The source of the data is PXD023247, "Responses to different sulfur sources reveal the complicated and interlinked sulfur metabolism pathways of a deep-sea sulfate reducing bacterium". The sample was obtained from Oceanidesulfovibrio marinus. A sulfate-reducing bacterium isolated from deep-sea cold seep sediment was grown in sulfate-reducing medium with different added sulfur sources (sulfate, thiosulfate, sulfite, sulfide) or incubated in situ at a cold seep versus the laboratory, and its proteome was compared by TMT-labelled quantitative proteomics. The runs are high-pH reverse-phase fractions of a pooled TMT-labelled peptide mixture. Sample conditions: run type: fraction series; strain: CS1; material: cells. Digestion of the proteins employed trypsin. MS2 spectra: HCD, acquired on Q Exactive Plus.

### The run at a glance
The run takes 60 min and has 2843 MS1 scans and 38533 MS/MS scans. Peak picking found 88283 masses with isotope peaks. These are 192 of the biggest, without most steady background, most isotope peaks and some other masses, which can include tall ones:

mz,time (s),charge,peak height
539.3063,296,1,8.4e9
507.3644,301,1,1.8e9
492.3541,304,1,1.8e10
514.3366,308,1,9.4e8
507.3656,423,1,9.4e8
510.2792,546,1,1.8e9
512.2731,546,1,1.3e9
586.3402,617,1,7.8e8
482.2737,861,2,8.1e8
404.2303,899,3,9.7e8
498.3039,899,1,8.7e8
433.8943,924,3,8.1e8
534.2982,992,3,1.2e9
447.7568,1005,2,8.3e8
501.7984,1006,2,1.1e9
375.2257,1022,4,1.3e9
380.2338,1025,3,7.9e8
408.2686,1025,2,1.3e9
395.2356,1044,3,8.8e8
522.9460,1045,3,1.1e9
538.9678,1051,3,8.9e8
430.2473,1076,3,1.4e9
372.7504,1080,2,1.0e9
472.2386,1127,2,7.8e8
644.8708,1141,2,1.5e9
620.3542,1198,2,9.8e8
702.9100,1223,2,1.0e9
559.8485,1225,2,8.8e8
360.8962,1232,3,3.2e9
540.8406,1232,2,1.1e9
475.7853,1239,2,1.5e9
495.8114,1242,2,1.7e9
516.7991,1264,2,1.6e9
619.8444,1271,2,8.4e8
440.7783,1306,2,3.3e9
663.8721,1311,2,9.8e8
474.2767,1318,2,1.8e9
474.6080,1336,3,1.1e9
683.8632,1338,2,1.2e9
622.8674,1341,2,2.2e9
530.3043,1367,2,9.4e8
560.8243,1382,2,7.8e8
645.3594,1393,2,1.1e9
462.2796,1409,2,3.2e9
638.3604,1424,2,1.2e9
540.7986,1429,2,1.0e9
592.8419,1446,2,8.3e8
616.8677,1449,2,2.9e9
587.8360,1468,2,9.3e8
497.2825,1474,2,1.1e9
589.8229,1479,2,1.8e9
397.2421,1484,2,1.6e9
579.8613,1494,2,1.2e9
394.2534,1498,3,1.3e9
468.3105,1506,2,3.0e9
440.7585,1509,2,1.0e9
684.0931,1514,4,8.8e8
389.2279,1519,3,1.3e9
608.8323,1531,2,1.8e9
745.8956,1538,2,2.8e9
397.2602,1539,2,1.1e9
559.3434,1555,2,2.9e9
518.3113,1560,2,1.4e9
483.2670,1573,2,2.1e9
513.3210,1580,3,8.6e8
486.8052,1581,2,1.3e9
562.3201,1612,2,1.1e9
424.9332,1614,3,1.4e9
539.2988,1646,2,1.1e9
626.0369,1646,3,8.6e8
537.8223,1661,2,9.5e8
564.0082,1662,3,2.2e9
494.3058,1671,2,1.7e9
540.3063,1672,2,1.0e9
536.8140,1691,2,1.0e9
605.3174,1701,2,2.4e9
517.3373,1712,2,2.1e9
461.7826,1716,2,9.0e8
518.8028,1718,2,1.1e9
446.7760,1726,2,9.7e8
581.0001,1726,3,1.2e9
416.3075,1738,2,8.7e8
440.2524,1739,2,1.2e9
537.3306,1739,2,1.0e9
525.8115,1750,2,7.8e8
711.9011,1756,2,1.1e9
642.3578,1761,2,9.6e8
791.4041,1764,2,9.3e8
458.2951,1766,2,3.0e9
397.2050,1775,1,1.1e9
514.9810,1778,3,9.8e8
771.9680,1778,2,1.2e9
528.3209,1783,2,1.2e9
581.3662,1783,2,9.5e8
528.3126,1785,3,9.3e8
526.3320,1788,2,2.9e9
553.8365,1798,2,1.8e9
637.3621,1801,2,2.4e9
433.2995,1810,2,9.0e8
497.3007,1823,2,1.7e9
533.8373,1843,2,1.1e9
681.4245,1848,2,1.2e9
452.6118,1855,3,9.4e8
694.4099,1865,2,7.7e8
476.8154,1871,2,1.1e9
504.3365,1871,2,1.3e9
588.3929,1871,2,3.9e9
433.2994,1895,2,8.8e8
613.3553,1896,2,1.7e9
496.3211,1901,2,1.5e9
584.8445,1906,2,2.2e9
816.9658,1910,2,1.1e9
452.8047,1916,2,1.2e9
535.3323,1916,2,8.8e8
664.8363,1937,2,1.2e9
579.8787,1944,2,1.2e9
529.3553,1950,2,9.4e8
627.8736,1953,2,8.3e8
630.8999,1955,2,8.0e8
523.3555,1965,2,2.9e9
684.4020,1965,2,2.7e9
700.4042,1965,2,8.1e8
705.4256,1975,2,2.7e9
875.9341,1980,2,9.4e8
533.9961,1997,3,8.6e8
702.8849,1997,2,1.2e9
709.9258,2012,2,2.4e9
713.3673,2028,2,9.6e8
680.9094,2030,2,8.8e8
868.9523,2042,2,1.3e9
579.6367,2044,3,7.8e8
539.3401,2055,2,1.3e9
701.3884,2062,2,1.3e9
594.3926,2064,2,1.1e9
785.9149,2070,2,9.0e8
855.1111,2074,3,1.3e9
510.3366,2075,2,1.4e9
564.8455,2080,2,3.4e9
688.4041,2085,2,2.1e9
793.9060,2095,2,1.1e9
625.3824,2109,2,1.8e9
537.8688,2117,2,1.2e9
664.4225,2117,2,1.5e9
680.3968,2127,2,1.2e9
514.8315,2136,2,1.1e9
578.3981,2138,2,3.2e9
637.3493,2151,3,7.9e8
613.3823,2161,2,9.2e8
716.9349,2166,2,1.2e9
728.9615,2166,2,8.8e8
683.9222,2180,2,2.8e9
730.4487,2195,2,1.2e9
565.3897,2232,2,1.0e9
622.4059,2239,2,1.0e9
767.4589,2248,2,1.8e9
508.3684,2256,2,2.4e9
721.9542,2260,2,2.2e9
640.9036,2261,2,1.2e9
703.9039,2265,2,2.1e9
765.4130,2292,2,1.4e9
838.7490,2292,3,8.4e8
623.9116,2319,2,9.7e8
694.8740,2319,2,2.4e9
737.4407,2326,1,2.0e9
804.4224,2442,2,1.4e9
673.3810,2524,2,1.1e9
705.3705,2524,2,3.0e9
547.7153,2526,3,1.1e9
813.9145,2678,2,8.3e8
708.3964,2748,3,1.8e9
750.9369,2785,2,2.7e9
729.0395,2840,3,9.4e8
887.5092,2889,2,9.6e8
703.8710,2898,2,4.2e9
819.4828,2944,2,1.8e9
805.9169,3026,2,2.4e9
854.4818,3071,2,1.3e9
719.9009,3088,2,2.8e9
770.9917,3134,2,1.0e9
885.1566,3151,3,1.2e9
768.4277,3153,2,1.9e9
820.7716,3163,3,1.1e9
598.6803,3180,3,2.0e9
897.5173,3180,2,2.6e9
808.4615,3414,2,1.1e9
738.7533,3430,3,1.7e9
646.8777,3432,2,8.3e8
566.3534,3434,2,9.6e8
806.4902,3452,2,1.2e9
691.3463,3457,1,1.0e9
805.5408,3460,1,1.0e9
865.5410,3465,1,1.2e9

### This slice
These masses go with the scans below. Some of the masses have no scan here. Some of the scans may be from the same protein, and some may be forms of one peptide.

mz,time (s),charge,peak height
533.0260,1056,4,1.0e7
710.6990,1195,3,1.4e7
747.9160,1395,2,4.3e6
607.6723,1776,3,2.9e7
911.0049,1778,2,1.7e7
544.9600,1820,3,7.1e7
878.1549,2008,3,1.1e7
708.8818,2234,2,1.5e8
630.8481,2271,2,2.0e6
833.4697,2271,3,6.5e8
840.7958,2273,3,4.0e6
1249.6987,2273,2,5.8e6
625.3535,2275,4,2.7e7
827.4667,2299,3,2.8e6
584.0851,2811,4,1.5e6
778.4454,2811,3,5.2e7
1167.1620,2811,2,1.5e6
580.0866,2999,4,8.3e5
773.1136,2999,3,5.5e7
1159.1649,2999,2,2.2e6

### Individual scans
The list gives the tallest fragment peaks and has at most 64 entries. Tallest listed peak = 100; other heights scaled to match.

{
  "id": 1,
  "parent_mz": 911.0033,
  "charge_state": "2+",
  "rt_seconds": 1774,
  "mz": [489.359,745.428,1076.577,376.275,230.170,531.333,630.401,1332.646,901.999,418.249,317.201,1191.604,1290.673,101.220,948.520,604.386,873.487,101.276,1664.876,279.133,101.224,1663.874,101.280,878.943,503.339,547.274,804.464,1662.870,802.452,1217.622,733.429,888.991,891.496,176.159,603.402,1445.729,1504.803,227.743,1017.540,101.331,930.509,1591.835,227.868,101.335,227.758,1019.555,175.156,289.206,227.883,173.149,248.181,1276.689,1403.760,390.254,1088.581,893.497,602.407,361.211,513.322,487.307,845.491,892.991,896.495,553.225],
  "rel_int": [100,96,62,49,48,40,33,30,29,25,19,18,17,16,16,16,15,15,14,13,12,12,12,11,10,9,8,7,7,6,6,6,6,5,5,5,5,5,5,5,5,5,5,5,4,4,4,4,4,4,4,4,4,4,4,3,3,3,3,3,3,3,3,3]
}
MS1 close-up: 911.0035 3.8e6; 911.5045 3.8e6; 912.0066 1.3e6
Annotated peaks: 230.170 -> whole tag, 289.206 -> a1+, 317.201 -> b1+, 376.275 -> y1+, 390.254 -> a2+, 418.249 -> b2+, 489.359 -> y2+, 503.339 -> a3+, 513.322 -> b3-H2O+, 531.333 -> b3+, 602.407 -> a4+, 604.386 -> y3+, 630.401 -> b4+, 733.429 -> y4+, 745.428 -> b5+, 802.452 -> b6+, 804.464 -> y5+, 845.491 -> a7+, 873.487 -> b7+, 891.496 -> y6+, 901.999 -> prec-H2O++, 930.509 -> b8+, 948.520 -> y7+, 1017.540 -> b9+, 1019.555 -> y8+, 1076.577 -> y9+, 1088.581 -> b10+, 1191.604 -> y10+, 1217.622 -> b11+, 1290.673 -> y11+, 1332.646 -> b12+, 1403.760 -> y12+, 1445.729 -> b13+, 1504.803 -> y13+
Call: [+229.1629]-STIVDGAGSAEDIK[+229.1629]
Probability correct: 99%
Runners-up: none found
Source protein: Chaperonin GroEL (groL, A0A6P1ZMB9)

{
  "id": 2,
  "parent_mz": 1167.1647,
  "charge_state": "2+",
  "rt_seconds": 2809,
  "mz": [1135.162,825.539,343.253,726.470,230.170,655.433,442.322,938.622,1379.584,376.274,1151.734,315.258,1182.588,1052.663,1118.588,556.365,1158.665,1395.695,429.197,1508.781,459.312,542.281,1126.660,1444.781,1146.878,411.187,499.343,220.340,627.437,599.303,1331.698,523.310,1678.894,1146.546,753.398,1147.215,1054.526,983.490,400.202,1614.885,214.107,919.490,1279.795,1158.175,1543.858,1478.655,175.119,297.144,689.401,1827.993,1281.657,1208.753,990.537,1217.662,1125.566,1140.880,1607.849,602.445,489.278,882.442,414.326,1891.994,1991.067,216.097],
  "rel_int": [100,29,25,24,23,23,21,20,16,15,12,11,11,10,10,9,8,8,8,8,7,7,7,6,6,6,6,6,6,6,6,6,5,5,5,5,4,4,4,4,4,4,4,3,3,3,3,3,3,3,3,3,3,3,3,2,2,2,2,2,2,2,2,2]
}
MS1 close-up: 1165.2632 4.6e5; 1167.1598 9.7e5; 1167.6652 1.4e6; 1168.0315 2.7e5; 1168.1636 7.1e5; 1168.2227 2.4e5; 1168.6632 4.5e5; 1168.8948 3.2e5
Annotated peaks: 230.170 -> whole tag, 315.258 -> a1+, 343.253 -> b1+, 376.274 -> y1+, 414.326 -> a2+, 442.322 -> b2+, 459.312 -> y2-CH4SO+, 499.343 -> b3+, 523.310 -> y2+, 556.365 -> b4+, 627.437 -> a5+, 655.433 -> b5+, 689.401 -> y4-CH4SO+, 726.470 -> b6+, 753.398 -> y4+, 825.539 -> b7+, 882.442 -> y5+, 919.490 -> y6-CH4SO+, 938.622 -> b8+, 983.490 -> y6+, 1052.663 -> b9+, 1054.526 -> y7+, 1118.588 -> y9-CH4SO+, 1125.566 -> y8+, 1135.162 -> prec-CH4SO++, 1151.734 -> b10+, 1182.588 -> y9+, 1208.753 -> b11+, 1217.662 -> y10-CH4SO+, 1279.795 -> b12+, 1281.657 -> y10+, 1331.698 -> y11-CH4SO+, 1395.695 -> y11+, 1444.781 -> y12-CH4SO+, 1508.781 -> y12+, 1543.858 -> y13-CH4SO+, 1607.849 -> y13+, 1614.885 -> y14-CH4SO+, 1678.894 -> y14+, 1827.993 -> y17-CH4SO+, 1891.994 -> y17+, 1991.067 -> y18+
Call: [+229.1629]-IVGGVAVINVGAATETEM[+15.9949]K[+229.1629]
Probability correct: 99%
Runners-up: none found
Source protein: Chaperonin GroEL (groL, A0A6P1ZMB9)

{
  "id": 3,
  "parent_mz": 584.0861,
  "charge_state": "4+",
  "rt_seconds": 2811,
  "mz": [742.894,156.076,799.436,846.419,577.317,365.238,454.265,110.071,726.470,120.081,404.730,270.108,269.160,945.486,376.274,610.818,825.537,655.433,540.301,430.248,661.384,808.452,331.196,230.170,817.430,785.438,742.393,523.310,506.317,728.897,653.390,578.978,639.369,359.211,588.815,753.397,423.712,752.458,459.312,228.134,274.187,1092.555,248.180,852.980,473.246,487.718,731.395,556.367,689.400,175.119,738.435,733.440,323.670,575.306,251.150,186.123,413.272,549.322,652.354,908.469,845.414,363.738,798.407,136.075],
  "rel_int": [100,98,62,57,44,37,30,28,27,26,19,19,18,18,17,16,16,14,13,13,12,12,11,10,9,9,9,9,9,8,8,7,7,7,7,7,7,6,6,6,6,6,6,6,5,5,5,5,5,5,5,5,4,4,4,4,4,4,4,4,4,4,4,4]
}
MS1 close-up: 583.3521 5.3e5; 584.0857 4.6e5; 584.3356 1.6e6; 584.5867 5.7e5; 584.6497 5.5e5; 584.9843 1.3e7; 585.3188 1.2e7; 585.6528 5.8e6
Same neutral mass as scan 2, in a different charge state and at about the same time. Recurring here: scan 2's b4+, b5+, b6+, b7+, y1+, y2+ and y4+.
Annotated peaks: 230.170 -> whole tag, 376.274 -> y1+, 459.312 -> y2-CH4SO+, 523.310 -> y2+, 556.367 -> b4+, 652.354 -> y3+, 655.433 -> b5+, 689.400 -> y4-CH4SO+, 726.470 -> b6+, 753.397 -> y4+, 825.537 -> b7+
Call: [+229.1629]-IVGGVAVINVGAATETEM[+15.9949]K[+229.1629]
Probability correct: 90%
Runners-up: none found
Source protein: Chaperonin GroEL (groL, A0A6P1ZMB9)

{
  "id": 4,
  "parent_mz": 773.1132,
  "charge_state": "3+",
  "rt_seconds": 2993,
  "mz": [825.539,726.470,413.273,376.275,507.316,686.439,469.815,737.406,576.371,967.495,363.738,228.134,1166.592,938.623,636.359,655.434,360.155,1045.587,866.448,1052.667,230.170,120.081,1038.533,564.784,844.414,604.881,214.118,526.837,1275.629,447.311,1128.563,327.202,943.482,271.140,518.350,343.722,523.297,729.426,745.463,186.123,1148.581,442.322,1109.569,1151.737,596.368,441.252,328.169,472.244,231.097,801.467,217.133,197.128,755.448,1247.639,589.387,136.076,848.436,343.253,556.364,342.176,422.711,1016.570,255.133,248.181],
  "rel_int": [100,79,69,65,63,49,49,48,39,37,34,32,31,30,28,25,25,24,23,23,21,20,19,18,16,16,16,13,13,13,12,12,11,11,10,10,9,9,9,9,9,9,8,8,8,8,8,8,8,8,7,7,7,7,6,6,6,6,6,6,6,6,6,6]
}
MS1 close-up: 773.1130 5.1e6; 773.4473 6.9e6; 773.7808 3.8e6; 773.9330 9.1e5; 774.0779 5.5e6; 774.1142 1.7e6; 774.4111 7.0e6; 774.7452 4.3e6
Against scan 2, the neutral mass is about 16.00 Da lighter. The peaks in common include that scan's b4+, b5+, b6+, b7+, b8+, b9+, b10+ and y1+. Shifted by that mass: scan 2's y2+ to 507.316, y4+ to 737.406, y5+ to 866.448, y6+ to 967.495, y7+ to 1038.533.
Annotated peaks: 186.123 -> internal NV-CO, 214.118 -> internal NV, 228.134 -> internal IN, 230.170 -> whole tag, 231.097 -> internal TE, 271.140 -> internal NVG, 327.202 -> internal VIN, 342.176 -> internal NVGA, 343.253 -> b1+, 376.275 -> y1+, 442.322 -> b2+, 507.316 -> y2+, 556.364 -> b4+, 636.359 -> y3+, 655.434 -> b5+, 726.470 -> b6+, 737.406 -> y4+, 825.539 -> b7+, 848.436 -> y5-H2O+, 866.448 -> y5+, 938.623 -> b8+, 967.495 -> y6+, 1038.533 -> y7+, 1052.667 -> b9+, 1109.569 -> y8+, 1148.581 -> y9-H2O+, 1151.737 -> b10+, 1166.592 -> y9+, 1247.639 -> y10-H2O+
Call: [+229.1629]-IVGGVAVINVGAATETEMK[+229.1629]
Probability correct: 99%
Runners-up: none found
Source protein: Chaperonin GroEL (groL, A0A6P1ZMB9)

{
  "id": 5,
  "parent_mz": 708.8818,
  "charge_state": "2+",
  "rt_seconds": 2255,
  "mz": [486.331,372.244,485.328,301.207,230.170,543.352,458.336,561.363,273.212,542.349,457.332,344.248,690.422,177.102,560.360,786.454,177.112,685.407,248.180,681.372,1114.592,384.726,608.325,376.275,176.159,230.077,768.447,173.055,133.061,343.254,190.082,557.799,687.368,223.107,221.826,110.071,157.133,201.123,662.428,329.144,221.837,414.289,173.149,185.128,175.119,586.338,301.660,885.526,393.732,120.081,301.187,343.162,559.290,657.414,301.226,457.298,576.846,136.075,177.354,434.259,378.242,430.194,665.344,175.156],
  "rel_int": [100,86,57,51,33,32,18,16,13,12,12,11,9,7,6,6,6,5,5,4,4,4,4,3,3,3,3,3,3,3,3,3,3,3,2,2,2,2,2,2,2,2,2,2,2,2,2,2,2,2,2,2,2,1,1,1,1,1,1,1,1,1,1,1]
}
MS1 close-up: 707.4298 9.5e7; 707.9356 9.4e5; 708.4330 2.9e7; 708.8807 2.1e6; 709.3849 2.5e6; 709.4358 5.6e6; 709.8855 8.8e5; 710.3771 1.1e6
Annotated peaks: 133.061 -> y1+, 173.055 -> y2-NH3+, 190.082 -> y2+, 230.170 -> whole tag, 343.254 -> b1+, 586.338 -> b3+, 657.414 -> a4+, 685.407 -> b4+, 768.447 -> b5-H2O+, 786.454 -> b5+, 885.526 -> b6+, 1114.592 -> b8+
Call: [+229.1629]-LENVTVNDLGN
Probability correct: 90%
Runners-up: none found
Source protein: Chaperonin GroEL (groL, A0A6P1ZMB9)

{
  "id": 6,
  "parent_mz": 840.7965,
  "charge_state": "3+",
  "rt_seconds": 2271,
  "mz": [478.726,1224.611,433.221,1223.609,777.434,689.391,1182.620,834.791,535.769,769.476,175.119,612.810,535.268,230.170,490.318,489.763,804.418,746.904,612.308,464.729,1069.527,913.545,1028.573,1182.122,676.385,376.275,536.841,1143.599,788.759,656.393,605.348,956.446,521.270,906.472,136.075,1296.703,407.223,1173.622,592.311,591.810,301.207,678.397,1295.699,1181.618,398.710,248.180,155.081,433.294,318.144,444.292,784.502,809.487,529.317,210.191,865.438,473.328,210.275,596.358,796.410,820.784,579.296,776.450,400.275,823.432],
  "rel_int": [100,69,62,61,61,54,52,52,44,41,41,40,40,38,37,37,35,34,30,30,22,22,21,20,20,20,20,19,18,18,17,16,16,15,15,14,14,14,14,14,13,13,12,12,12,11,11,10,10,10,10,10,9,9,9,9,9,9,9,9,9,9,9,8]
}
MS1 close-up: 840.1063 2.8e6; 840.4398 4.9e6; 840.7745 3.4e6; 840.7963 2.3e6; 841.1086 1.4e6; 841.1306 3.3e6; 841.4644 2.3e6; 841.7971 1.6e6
Annotated peaks: 175.119 -> y1+, 230.170 -> whole tag, 301.207 -> b1+, 400.275 -> b2+, 444.292 -> y4+, 529.317 -> b3+, 536.841 -> b6++, 689.391 -> b9++, 746.904 -> b10++, 784.502 -> y8+, 804.418 -> b11++, 834.791 -> prec-H2O+++, 913.545 -> y9+, 1028.573 -> y10+, 1143.599 -> y11+, 1173.622 -> b19++
Call: [+229.1629]-AVESVK[+229.1629]PADDDELAGVGIVR + a sodium ion in place of a proton (+21.982 Da) (site open)
Probability correct: 90%
Runners-up: none found
Source protein: Chaperonin GroEL (groL, A0A6P1ZMB9)

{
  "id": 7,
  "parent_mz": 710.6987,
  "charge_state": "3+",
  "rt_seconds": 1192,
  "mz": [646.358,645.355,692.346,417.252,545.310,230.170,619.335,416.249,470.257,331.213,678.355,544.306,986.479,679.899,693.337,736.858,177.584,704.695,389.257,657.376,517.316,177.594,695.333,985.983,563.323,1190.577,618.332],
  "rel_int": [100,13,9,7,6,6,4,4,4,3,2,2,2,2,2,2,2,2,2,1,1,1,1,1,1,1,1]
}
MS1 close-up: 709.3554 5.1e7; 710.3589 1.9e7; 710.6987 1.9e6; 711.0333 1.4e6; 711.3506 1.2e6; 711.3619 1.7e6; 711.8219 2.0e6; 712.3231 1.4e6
Annotated peaks: 230.170 -> whole tag, 331.213 -> y3++, 470.257 -> y5++, 657.376 -> b4+, 736.858 -> y10++, 1190.577 -> b9+
Call: [+229.1629]-AQIDETTSDYDREK[+229.1629] as its M+1 isotope
Probability correct: 60%
Runners-up: none found
Source protein: Chaperonin GroEL (groL, A0A6P1ZMB9), if the peptide is right

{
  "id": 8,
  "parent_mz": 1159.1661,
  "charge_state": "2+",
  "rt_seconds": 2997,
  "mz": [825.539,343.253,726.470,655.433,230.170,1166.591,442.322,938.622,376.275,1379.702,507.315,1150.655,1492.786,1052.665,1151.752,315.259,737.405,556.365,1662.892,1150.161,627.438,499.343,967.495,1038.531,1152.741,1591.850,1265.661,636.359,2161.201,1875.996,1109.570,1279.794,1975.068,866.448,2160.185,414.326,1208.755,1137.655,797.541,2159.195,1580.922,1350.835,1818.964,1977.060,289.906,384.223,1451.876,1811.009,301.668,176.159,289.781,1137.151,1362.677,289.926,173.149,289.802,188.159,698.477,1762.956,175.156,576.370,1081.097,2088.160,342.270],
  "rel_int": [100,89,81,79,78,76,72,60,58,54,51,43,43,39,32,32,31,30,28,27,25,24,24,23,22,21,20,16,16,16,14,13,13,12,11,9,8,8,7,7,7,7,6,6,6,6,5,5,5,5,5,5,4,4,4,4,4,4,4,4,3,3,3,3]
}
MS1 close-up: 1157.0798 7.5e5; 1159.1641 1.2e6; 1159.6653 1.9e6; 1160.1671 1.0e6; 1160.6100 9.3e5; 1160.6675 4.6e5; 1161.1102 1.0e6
The same neutral mass as scan 4, at another charge and at about the same time. The peaks in common include scan 4's y2+, y3+, y4+, y5+, y6+, y7+, y8+ and y9+.
Annotated peaks: 230.170 -> whole tag, 315.259 -> a1+, 343.253 -> b1+, 376.275 -> y1+, 384.223 -> internal INVG, 414.326 -> a2+, 442.322 -> b2+, 499.343 -> b3+, 507.315 -> y2+, 556.365 -> b4+, 627.438 -> a5+, 636.359 -> y3+, 655.433 -> b5+, 698.477 -> a6+, 726.470 -> b6+, 737.405 -> y4+, 797.541 -> a7+, 825.539 -> b7+, 866.448 -> y5+, 938.622 -> b8+, 967.495 -> y6+, 1038.531 -> y7+, 1052.665 -> b9+, 1109.570 -> y8+, 1150.161 -> prec-H2O++, 1150.655 -> prec-NH3++, 1166.591 -> y9+, 1208.755 -> b11+, 1265.661 -> y10+, 1279.794 -> b12+, 1350.835 -> b13+, 1362.677 -> y11-NH3+, 1379.702 -> y11+, 1451.876 -> b14+, 1492.786 -> y12+, 1580.922 -> b15+, 1591.850 -> y13+, 1662.892 -> y14+, 1811.009 -> b17+, 1875.996 -> y17+, 1975.068 -> y18+
Call: [+229.1629]-IVGGVAVINVGAATETEMK[+229.1629]
Probability correct: 99%
Runners-up: none found
Source protein: Chaperonin GroEL (groL, A0A6P1ZMB9)

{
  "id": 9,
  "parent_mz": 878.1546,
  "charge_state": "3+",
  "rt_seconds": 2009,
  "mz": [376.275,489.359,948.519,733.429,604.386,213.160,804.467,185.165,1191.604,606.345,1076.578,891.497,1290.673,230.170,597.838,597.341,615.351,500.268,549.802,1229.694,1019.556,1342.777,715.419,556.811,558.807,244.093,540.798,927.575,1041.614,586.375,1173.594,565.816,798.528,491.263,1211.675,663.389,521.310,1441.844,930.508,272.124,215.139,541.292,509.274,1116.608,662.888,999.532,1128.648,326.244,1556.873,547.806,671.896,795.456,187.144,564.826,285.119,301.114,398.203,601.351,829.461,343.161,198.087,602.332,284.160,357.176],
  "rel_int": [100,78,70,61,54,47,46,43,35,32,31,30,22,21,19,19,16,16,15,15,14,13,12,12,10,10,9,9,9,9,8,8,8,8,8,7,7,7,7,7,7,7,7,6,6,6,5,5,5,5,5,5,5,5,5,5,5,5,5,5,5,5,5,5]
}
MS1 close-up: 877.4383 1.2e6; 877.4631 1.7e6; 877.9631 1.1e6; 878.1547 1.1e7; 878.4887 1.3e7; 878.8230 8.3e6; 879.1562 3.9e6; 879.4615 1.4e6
Against scan 1, this peptide measures about 811.45 Da heavier. Shared peaks include that scan's y4+, y5+, y6+, y7+, y8+, y9+, y10+ and y11+. Shifted by that mass: scan 1's b1+ to 1128.648 (b8+ here), b2+ to 1229.694 (b9+ here), b3+ to 1342.777 (b10+ here), b4+ to 1441.844 (b11+ here), b5+ to 1556.873 (b12+ here).
Annotated peaks: 185.165 -> a2+, 187.144 -> internal TI-CO, 213.160 -> b2+, 215.139 -> internal TI, 230.170 -> whole tag, 244.093 -> internal EN, 272.124 -> internal VDG, 301.114 -> internal DGAG, 326.244 -> b3+, 343.161 -> internal VDGA, 376.275 -> y1+, 489.359 -> y2+, 521.310 -> b7++, 564.826 -> b8++, 586.375 -> y3-H2O+, 601.351 -> internal K[+229.1629]EN, 602.332 -> internal DK[+229.1629]E, 604.386 -> y3+, 606.345 -> b9-H2O++, 615.351 -> b9++, 662.888 -> b10-H2O++, 663.389 -> b10-H2O++ iso1, 671.896 -> b10++, 715.419 -> y4-H2O+, 733.429 -> y4+, 798.528 -> b5+, 804.467 -> y5+, 891.497 -> y6+, 927.575 -> b6+, 930.508 -> y7-H2O+, 948.519 -> y7+, 1019.556 -> y8+, 1041.614 -> b7+, 1076.578 -> y9+, 1128.648 -> b8+, 1173.594 -> y10-H2O+, 1191.604 -> y10+, 1211.675 -> b9-H2O+, 1229.694 -> b9+, 1290.673 -> y11+, 1342.777 -> b10+, 1441.844 -> b11+, 1556.873 -> b12+
Call: IVIDK[+229.1629]ENSTIVDGAGSAEDIK[+229.1629]
Probability correct: 99%
Runners-up: none found
Source protein: Chaperonin GroEL (groL, A0A6P1ZMB9)

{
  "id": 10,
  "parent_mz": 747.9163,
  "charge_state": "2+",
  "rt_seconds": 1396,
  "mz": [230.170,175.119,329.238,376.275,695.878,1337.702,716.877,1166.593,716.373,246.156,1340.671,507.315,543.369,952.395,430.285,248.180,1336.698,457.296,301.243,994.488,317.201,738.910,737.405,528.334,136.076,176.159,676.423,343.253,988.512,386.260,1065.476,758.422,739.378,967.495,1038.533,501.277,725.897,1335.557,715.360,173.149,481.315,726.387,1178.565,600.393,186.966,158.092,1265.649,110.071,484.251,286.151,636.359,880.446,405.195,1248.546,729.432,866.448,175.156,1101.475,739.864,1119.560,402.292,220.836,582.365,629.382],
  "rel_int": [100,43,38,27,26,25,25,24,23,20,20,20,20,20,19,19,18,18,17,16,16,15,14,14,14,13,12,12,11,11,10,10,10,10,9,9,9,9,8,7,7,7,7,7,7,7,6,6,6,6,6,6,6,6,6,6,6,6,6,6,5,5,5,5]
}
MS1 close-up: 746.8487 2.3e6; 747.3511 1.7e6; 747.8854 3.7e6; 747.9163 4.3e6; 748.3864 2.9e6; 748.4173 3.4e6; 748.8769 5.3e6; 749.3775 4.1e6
Relative to scan 8, this peptide measures about 822.50 Da lighter. Shared peaks include that scan's y1+, y2+, y3+, y4+, y5+, y6+, y7+ and y9+. Moved by the same mass: that scan's b11+ to 386.260 (b2+ here), b12+ to 457.296 (b3+ here), b13+ to 528.334 (b4+ here), b14+ to 629.382 (b5+ here), b15+ to 758.422 (b6+ here).
Annotated peaks: 230.170 -> whole tag, 301.243 -> a1+, 329.238 -> b1+, 376.275 -> y1+, 386.260 -> b2+, 457.296 -> b3+, 484.251 -> y6++, 507.315 -> y2+, 528.334 -> b4+, 629.382 -> b5+, 636.359 -> y3+, 737.405 -> y4+, 738.910 -> prec-H2O++, 758.422 -> b6+, 866.448 -> y5+, 967.495 -> y6+, 988.512 -> b8+, 1038.533 -> y7+, 1119.560 -> b9+, 1166.593 -> y9+
Call: [+229.1629]-VGAATETEMK[+229.1629]
Probability correct: 99%
Runners-up: none found
Source protein: Chaperonin GroEL (groL, A0A6P1ZMB9)

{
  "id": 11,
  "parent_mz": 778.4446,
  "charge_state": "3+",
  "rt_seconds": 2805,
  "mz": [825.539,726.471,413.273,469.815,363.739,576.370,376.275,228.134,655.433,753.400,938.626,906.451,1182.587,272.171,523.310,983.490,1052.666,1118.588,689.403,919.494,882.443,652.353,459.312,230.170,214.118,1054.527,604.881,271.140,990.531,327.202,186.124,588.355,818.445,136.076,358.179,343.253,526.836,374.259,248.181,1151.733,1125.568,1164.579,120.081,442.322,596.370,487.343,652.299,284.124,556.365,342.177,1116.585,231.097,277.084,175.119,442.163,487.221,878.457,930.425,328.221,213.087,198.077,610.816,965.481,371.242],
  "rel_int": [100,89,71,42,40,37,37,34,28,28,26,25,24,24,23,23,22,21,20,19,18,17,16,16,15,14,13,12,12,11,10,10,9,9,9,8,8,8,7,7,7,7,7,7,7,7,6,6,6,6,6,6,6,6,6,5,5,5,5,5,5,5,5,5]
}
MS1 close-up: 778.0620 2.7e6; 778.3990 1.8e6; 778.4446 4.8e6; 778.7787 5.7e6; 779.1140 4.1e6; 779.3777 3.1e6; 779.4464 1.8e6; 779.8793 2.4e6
Same neutral mass as scan 2, in a different charge state and at about the same time. Recurring here: that scan's y1+, y2+, y4+, y5+, y6+, y7+, y8+ and y9+.
Annotated peaks: 186.124 -> internal NV-CO, 213.087 -> internal TE-H2O, 214.118 -> internal NV, 228.134 -> internal IN, 230.170 -> whole tag, 231.097 -> internal TE, 271.140 -> internal NVG, 277.084 -> internal EM[+15.9949], 327.202 -> internal VIN, 342.177 -> internal NVGA, 343.253 -> b1+, 376.275 -> y1+, 442.322 -> b2+, 459.312 -> y2-CH4SO+, 523.310 -> y2+, 556.365 -> b4+, 588.355 -> y3-CH4SO+, 652.353 -> y3+, 655.433 -> b5+, 689.403 -> y4-CH4SO+, 726.471 -> b6+, 753.400 -> y4+, 818.445 -> y5-CH4SO+, 825.539 -> b7+, 882.443 -> y5+, 919.494 -> y6-CH4SO+, 938.626 -> b8+, 965.481 -> y6-H2O+, 983.490 -> y6+, 990.531 -> y7-CH4SO+, 1052.666 -> b9+, 1054.527 -> y7+, 1118.588 -> y9-CH4SO+, 1125.568 -> y8+, 1151.733 -> b10+, 1164.579 -> y9-H2O+, 1182.587 -> y9+
Call: [+229.1629]-IVGGVAVINVGAATETEM[+15.9949]K[+229.1629]
Probability correct: 99%
Runners-up: none found
Source protein: Chaperonin GroEL (groL, A0A6P1ZMB9)

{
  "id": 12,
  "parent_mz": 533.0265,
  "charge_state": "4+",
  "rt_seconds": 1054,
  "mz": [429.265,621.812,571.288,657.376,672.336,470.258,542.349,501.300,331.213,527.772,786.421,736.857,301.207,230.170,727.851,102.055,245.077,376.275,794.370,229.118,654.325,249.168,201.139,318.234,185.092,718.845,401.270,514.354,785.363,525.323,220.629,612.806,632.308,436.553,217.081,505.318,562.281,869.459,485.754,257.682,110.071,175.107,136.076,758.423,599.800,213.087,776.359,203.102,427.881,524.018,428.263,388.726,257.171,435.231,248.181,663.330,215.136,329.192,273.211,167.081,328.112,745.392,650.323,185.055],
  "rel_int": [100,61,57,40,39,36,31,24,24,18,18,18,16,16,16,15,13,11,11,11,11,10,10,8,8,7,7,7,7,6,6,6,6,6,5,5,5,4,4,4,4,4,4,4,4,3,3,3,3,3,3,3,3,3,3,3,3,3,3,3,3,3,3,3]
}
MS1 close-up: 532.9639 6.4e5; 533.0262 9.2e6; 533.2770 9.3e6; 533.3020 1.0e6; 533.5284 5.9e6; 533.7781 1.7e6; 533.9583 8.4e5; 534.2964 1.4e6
Annotated peaks: 102.055 -> imm E, 136.076 -> imm Y, 175.107 -> internal TT-CO, 185.092 -> internal TT-H2O, 203.102 -> internal TT, 217.081 -> internal DE-CO, 229.118 -> internal ID, 230.170 -> whole tag, 245.077 -> internal DE, 273.211 -> a1+, 301.207 -> b1+, 331.213 -> y3++, 376.275 -> y1+, 388.726 -> y4++, 401.270 -> a2+, 429.265 -> b2+, 470.258 -> y5++, 505.318 -> y2+, 514.354 -> a3+, 525.323 -> b3-NH3+, 527.772 -> y6++, 542.349 -> b3+, 562.281 -> y7-H2O++, 571.288 -> y7++, 612.806 -> y8-H2O++, 621.812 -> y8++, 657.376 -> b4+, 663.330 -> y9-H2O++, 672.336 -> y9++, 727.851 -> y10-H2O++, 736.857 -> y10++, 758.423 -> a5+, 785.363 -> y11-H2O++, 786.421 -> b5+, 794.370 -> y11++, 869.459 -> b6-H2O+
Call: [+229.1629]-AQIDETTSDYDREK[+229.1629]
Probability correct: 99%
Runners-up: none found
Source protein: Chaperonin GroEL (groL, A0A6P1ZMB9)

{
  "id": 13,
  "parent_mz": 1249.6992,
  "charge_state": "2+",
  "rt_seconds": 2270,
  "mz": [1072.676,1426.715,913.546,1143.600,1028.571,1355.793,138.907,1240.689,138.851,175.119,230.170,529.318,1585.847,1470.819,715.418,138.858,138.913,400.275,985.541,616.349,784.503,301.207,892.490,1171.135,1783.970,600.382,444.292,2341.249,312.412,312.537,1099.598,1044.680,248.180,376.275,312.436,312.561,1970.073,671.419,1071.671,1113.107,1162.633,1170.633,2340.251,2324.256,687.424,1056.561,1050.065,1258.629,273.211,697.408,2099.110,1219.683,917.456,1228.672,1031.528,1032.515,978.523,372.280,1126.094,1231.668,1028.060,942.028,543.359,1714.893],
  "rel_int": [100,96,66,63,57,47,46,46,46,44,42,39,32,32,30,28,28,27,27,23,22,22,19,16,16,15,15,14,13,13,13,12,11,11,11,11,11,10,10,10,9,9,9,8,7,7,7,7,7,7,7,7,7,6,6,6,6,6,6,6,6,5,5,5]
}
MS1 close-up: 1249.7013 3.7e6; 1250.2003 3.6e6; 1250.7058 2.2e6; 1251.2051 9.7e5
Compared with scan 6, this peptide measures about 21.98 Da lighter. The peaks in common include that scan's b2+, b3+, y1+, y4+, y8+, y9+, y10+ and y11+. Moved by the same mass, divided by the ion's charge: that scan's b19++ to 1162.633.
Annotated peaks: 175.119 -> y1+, 230.170 -> whole tag, 273.211 -> a1+, 301.207 -> b1+, 372.280 -> a2+, 400.275 -> b2+, 444.292 -> y4+, 529.318 -> b3+, 543.359 -> y5+, 600.382 -> y6+, 616.349 -> b4+, 671.419 -> y7+, 687.424 -> a5+, 697.408 -> b5-H2O+, 715.418 -> b5+, 784.503 -> y8+, 892.490 -> y15++, 913.546 -> y9+, 942.028 -> y16++, 978.523 -> b15++, 985.541 -> y17++, 1028.060 -> b16++, 1028.571 -> y10+, 1044.680 -> a6+, 1050.065 -> y18++, 1056.561 -> b17++, 1072.676 -> b6+, 1099.598 -> y19++, 1113.107 -> b18++, 1143.600 -> y11+, 1162.633 -> b19++, 1240.689 -> prec-H2O++, 1258.629 -> y12+, 1355.793 -> b9+, 1426.715 -> y14+, 1470.819 -> b10+, 1585.847 -> b11+, 1714.893 -> b12+, 1783.970 -> y15+, 1970.073 -> y17+, 2099.110 -> y18+, 2324.256 -> b19+
Call: [+229.1629]-AVESVK[+229.1629]PADDDELAGVGIVR
Probability correct: 99%
Runners-up: none found
Source protein: Chaperonin GroEL (groL, A0A6P1ZMB9)

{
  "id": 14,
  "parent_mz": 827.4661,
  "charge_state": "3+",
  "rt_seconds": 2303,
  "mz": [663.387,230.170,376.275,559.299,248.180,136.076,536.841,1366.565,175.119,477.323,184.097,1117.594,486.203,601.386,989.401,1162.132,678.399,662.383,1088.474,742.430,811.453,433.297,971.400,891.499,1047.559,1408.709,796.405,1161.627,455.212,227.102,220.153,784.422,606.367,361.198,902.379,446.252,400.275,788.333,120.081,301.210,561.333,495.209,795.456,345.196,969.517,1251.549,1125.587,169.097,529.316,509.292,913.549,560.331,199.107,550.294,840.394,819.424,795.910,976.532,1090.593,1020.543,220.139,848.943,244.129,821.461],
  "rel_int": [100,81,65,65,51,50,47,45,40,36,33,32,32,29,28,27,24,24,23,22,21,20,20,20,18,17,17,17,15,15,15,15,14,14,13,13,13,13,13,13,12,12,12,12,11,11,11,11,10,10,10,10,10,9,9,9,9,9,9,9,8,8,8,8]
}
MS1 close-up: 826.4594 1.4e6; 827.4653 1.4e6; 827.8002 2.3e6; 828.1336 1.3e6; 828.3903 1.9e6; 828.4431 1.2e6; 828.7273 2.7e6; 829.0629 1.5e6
Annotated peaks: 175.119 -> y1+, 230.170 -> whole tag, 301.210 -> b1+, 400.275 -> b2+, 529.316 -> b3+, 536.841 -> b6++, 678.399 -> b9++, 784.422 -> b11++, 821.461 -> prec-H2O+++, 848.943 -> b12++, 913.549 -> y9+, 969.517 -> b15++, 976.532 -> y17++, 1047.559 -> b17++, 1090.593 -> y19++, 1125.587 -> y11+, 1408.709 -> y14+
Call: [+229.1629]-AVESVK[+229.1629]PADD[-18.0106]DELAGVGIVR
Probability correct: 45%
Runners-up: [+229.1629]-AVESVK[+229.1629]PADDD[-18.0106]ELAGVGIVR 45%
Same sequence; the site is what is uncertain.
Source protein: Chaperonin GroEL (groL, A0A6P1ZMB9)

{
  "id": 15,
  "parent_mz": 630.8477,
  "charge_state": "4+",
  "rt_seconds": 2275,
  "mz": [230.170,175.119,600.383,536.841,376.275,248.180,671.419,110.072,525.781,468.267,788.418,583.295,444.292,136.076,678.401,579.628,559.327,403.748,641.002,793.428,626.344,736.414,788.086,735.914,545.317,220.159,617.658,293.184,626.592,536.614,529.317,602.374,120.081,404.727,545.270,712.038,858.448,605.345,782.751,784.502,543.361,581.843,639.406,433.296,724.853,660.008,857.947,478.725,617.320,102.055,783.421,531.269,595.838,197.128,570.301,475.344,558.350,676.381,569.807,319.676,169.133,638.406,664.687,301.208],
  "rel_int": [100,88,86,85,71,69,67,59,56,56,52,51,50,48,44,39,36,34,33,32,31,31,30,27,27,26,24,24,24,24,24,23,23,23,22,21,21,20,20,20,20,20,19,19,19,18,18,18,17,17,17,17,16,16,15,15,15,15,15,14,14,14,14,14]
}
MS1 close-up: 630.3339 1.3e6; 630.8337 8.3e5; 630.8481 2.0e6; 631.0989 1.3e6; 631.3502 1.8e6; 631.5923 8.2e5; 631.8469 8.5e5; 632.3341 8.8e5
The same neutral mass as scan 6, at another charge and at about the same time. A modification may sit on another residue here, which would move the fragments between the two sites. Shared peaks include scan 6's b1+, b3+, b6++, y1+, y4+ and y8+.
Annotated peaks: 102.055 -> imm E, 175.119 -> y1+, 230.170 -> whole tag, 301.208 -> b1+, 444.292 -> y4+, 468.267 -> y9++, 525.781 -> y10++, 529.317 -> b3+, 536.841 -> b6++, 543.361 -> y5+, 583.295 -> y11++, 600.383 -> y6+, 626.344 -> prec-H2O++++, 626.592 -> prec-NH3++++, 664.687 -> y17+++, 671.419 -> y7+, 678.401 -> b9++, 724.853 -> y14++, 735.914 -> b10++, 736.414 -> b10++ iso1, 784.502 -> y8+, 793.428 -> b11++
Call: [+229.1629]-AVESVK[+229.1629]PADDDELAGVGIVR with a sodium ion in place of a proton (+21.982 Da) (unlocalised)
Probability correct: 90%
Runners-up: none found
Source protein: Chaperonin GroEL (groL, A0A6P1ZMB9)

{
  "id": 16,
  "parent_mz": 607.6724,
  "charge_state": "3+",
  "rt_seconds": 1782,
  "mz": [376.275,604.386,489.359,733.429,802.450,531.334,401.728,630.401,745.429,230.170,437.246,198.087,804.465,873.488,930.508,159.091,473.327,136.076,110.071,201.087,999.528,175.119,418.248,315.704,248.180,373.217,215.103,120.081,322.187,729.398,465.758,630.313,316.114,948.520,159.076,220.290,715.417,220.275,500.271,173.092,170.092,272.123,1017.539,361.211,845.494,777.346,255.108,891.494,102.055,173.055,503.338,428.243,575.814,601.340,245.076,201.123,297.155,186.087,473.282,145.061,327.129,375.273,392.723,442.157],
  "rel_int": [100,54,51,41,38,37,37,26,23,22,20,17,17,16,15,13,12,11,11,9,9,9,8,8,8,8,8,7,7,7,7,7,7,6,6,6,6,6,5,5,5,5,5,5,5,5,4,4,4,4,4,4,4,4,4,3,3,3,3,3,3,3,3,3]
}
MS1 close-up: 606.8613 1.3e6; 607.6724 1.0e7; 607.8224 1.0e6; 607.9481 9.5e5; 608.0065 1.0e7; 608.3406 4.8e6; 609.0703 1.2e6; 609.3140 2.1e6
The same neutral mass as scan 1, at another charge and at about the same time. The peaks in common include that scan's b9+, y1+, y2+, y3+, y4+, y5+, y6+ and y7+.
Annotated peaks: 102.055 -> imm E, 145.061 -> internal GS, 159.076 -> internal SA, 173.055 -> internal DG, 173.092 -> internal AE-CO, 186.087 -> internal GAG, 201.087 -> internal AE, 215.103 -> internal VD, 230.170 -> whole tag, 245.076 -> internal ED, 272.123 -> internal VDG, 316.114 -> internal AED, 376.275 -> y1+, 418.248 -> b2+, 437.246 -> y6-H2O++, 465.758 -> y7-H2O++, 489.359 -> y2+, 503.338 -> a3+, 531.334 -> b3+, 604.386 -> y3+, 630.401 -> b4+, 715.417 -> y4-H2O+, 733.429 -> y4+, 745.429 -> b5+, 802.450 -> b6+, 804.465 -> y5+, 845.494 -> a7+, 873.488 -> b7+, 891.494 -> y6+, 930.508 -> b8+, 948.520 -> y7+, 999.528 -> b9-H2O+, 1017.539 -> b9+
Call: [+229.1629]-STIVDGAGSAEDIK[+229.1629]
Probability correct: 99%
Runners-up: none found
Source protein: Chaperonin GroEL (groL, A0A6P1ZMB9)

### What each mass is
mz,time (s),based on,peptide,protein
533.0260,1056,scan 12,[+229.1629]-AQIDETTSDYDREK[+229.1629],groL
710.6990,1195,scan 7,[+229.1629]-AQIDETTSDYDREK[+229.1629] as its M+1 isotope (uncertain),"groL, if the peptide is right"
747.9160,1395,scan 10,[+229.1629]-VGAATETEMK[+229.1629],groL
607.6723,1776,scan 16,[+229.1629]-STIVDGAGSAEDIK[+229.1629],groL
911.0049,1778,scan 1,[+229.1629]-STIVDGAGSAEDIK[+229.1629],groL
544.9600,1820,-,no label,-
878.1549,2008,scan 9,IVIDK[+229.1629]ENSTIVDGAGSAEDIK[+229.1629],groL
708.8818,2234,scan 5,[+229.1629]-LENVTVNDLGN,groL
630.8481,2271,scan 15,[+229.1629]-AVESVK[+229.1629]PADDDELAGVGIVR with a sodium ion in place of a proton (+21.982 Da) (unlocalised),groL
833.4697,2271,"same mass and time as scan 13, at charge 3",[+229.1629]-AVESVK[+229.1629]PADDDELAGVGIVR,groL
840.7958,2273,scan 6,[+229.1629]-AVESVK[+229.1629]PADDDELAGVGIVR + a sodium ion in place of a proton (+21.982 Da) (site open),groL
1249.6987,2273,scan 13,[+229.1629]-AVESVK[+229.1629]PADDDELAGVGIVR,groL
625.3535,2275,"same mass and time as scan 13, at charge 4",[+229.1629]-AVESVK[+229.1629]PADDDELAGVGIVR,groL
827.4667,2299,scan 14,[+229.1629]-AVESVK[+229.1629]PADD[-18.0106]DELAGVGIVR (site uncertain),groL
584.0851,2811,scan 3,[+229.1629]-IVGGVAVINVGAATETEM[+15.9949]K[+229.1629],groL
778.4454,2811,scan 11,[+229.1629]-IVGGVAVINVGAATETEM[+15.9949]K[+229.1629],groL
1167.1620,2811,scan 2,[+229.1629]-IVGGVAVINVGAATETEM[+15.9949]K[+229.1629],groL
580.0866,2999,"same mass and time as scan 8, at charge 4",[+229.1629]-IVGGVAVINVGAATETEMK[+229.1629],groL
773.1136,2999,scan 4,[+229.1629]-IVGGVAVINVGAATETEMK[+229.1629],groL
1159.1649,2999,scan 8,[+229.1629]-IVGGVAVINVGAATETEMK[+229.1629],groL

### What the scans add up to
- Scans 1, 2, 3, 4, 5, 6, 8, 9, 10, 11, 12, 13, 14, 15 and 16: 7 peptides of Chaperonin GroEL (groL, A0A6P1ZMB9). These scans cover residues 308-318, 322-342, 350-363, 371-389 and 424-443 of its 548 residues. Scan 7 may belong here too.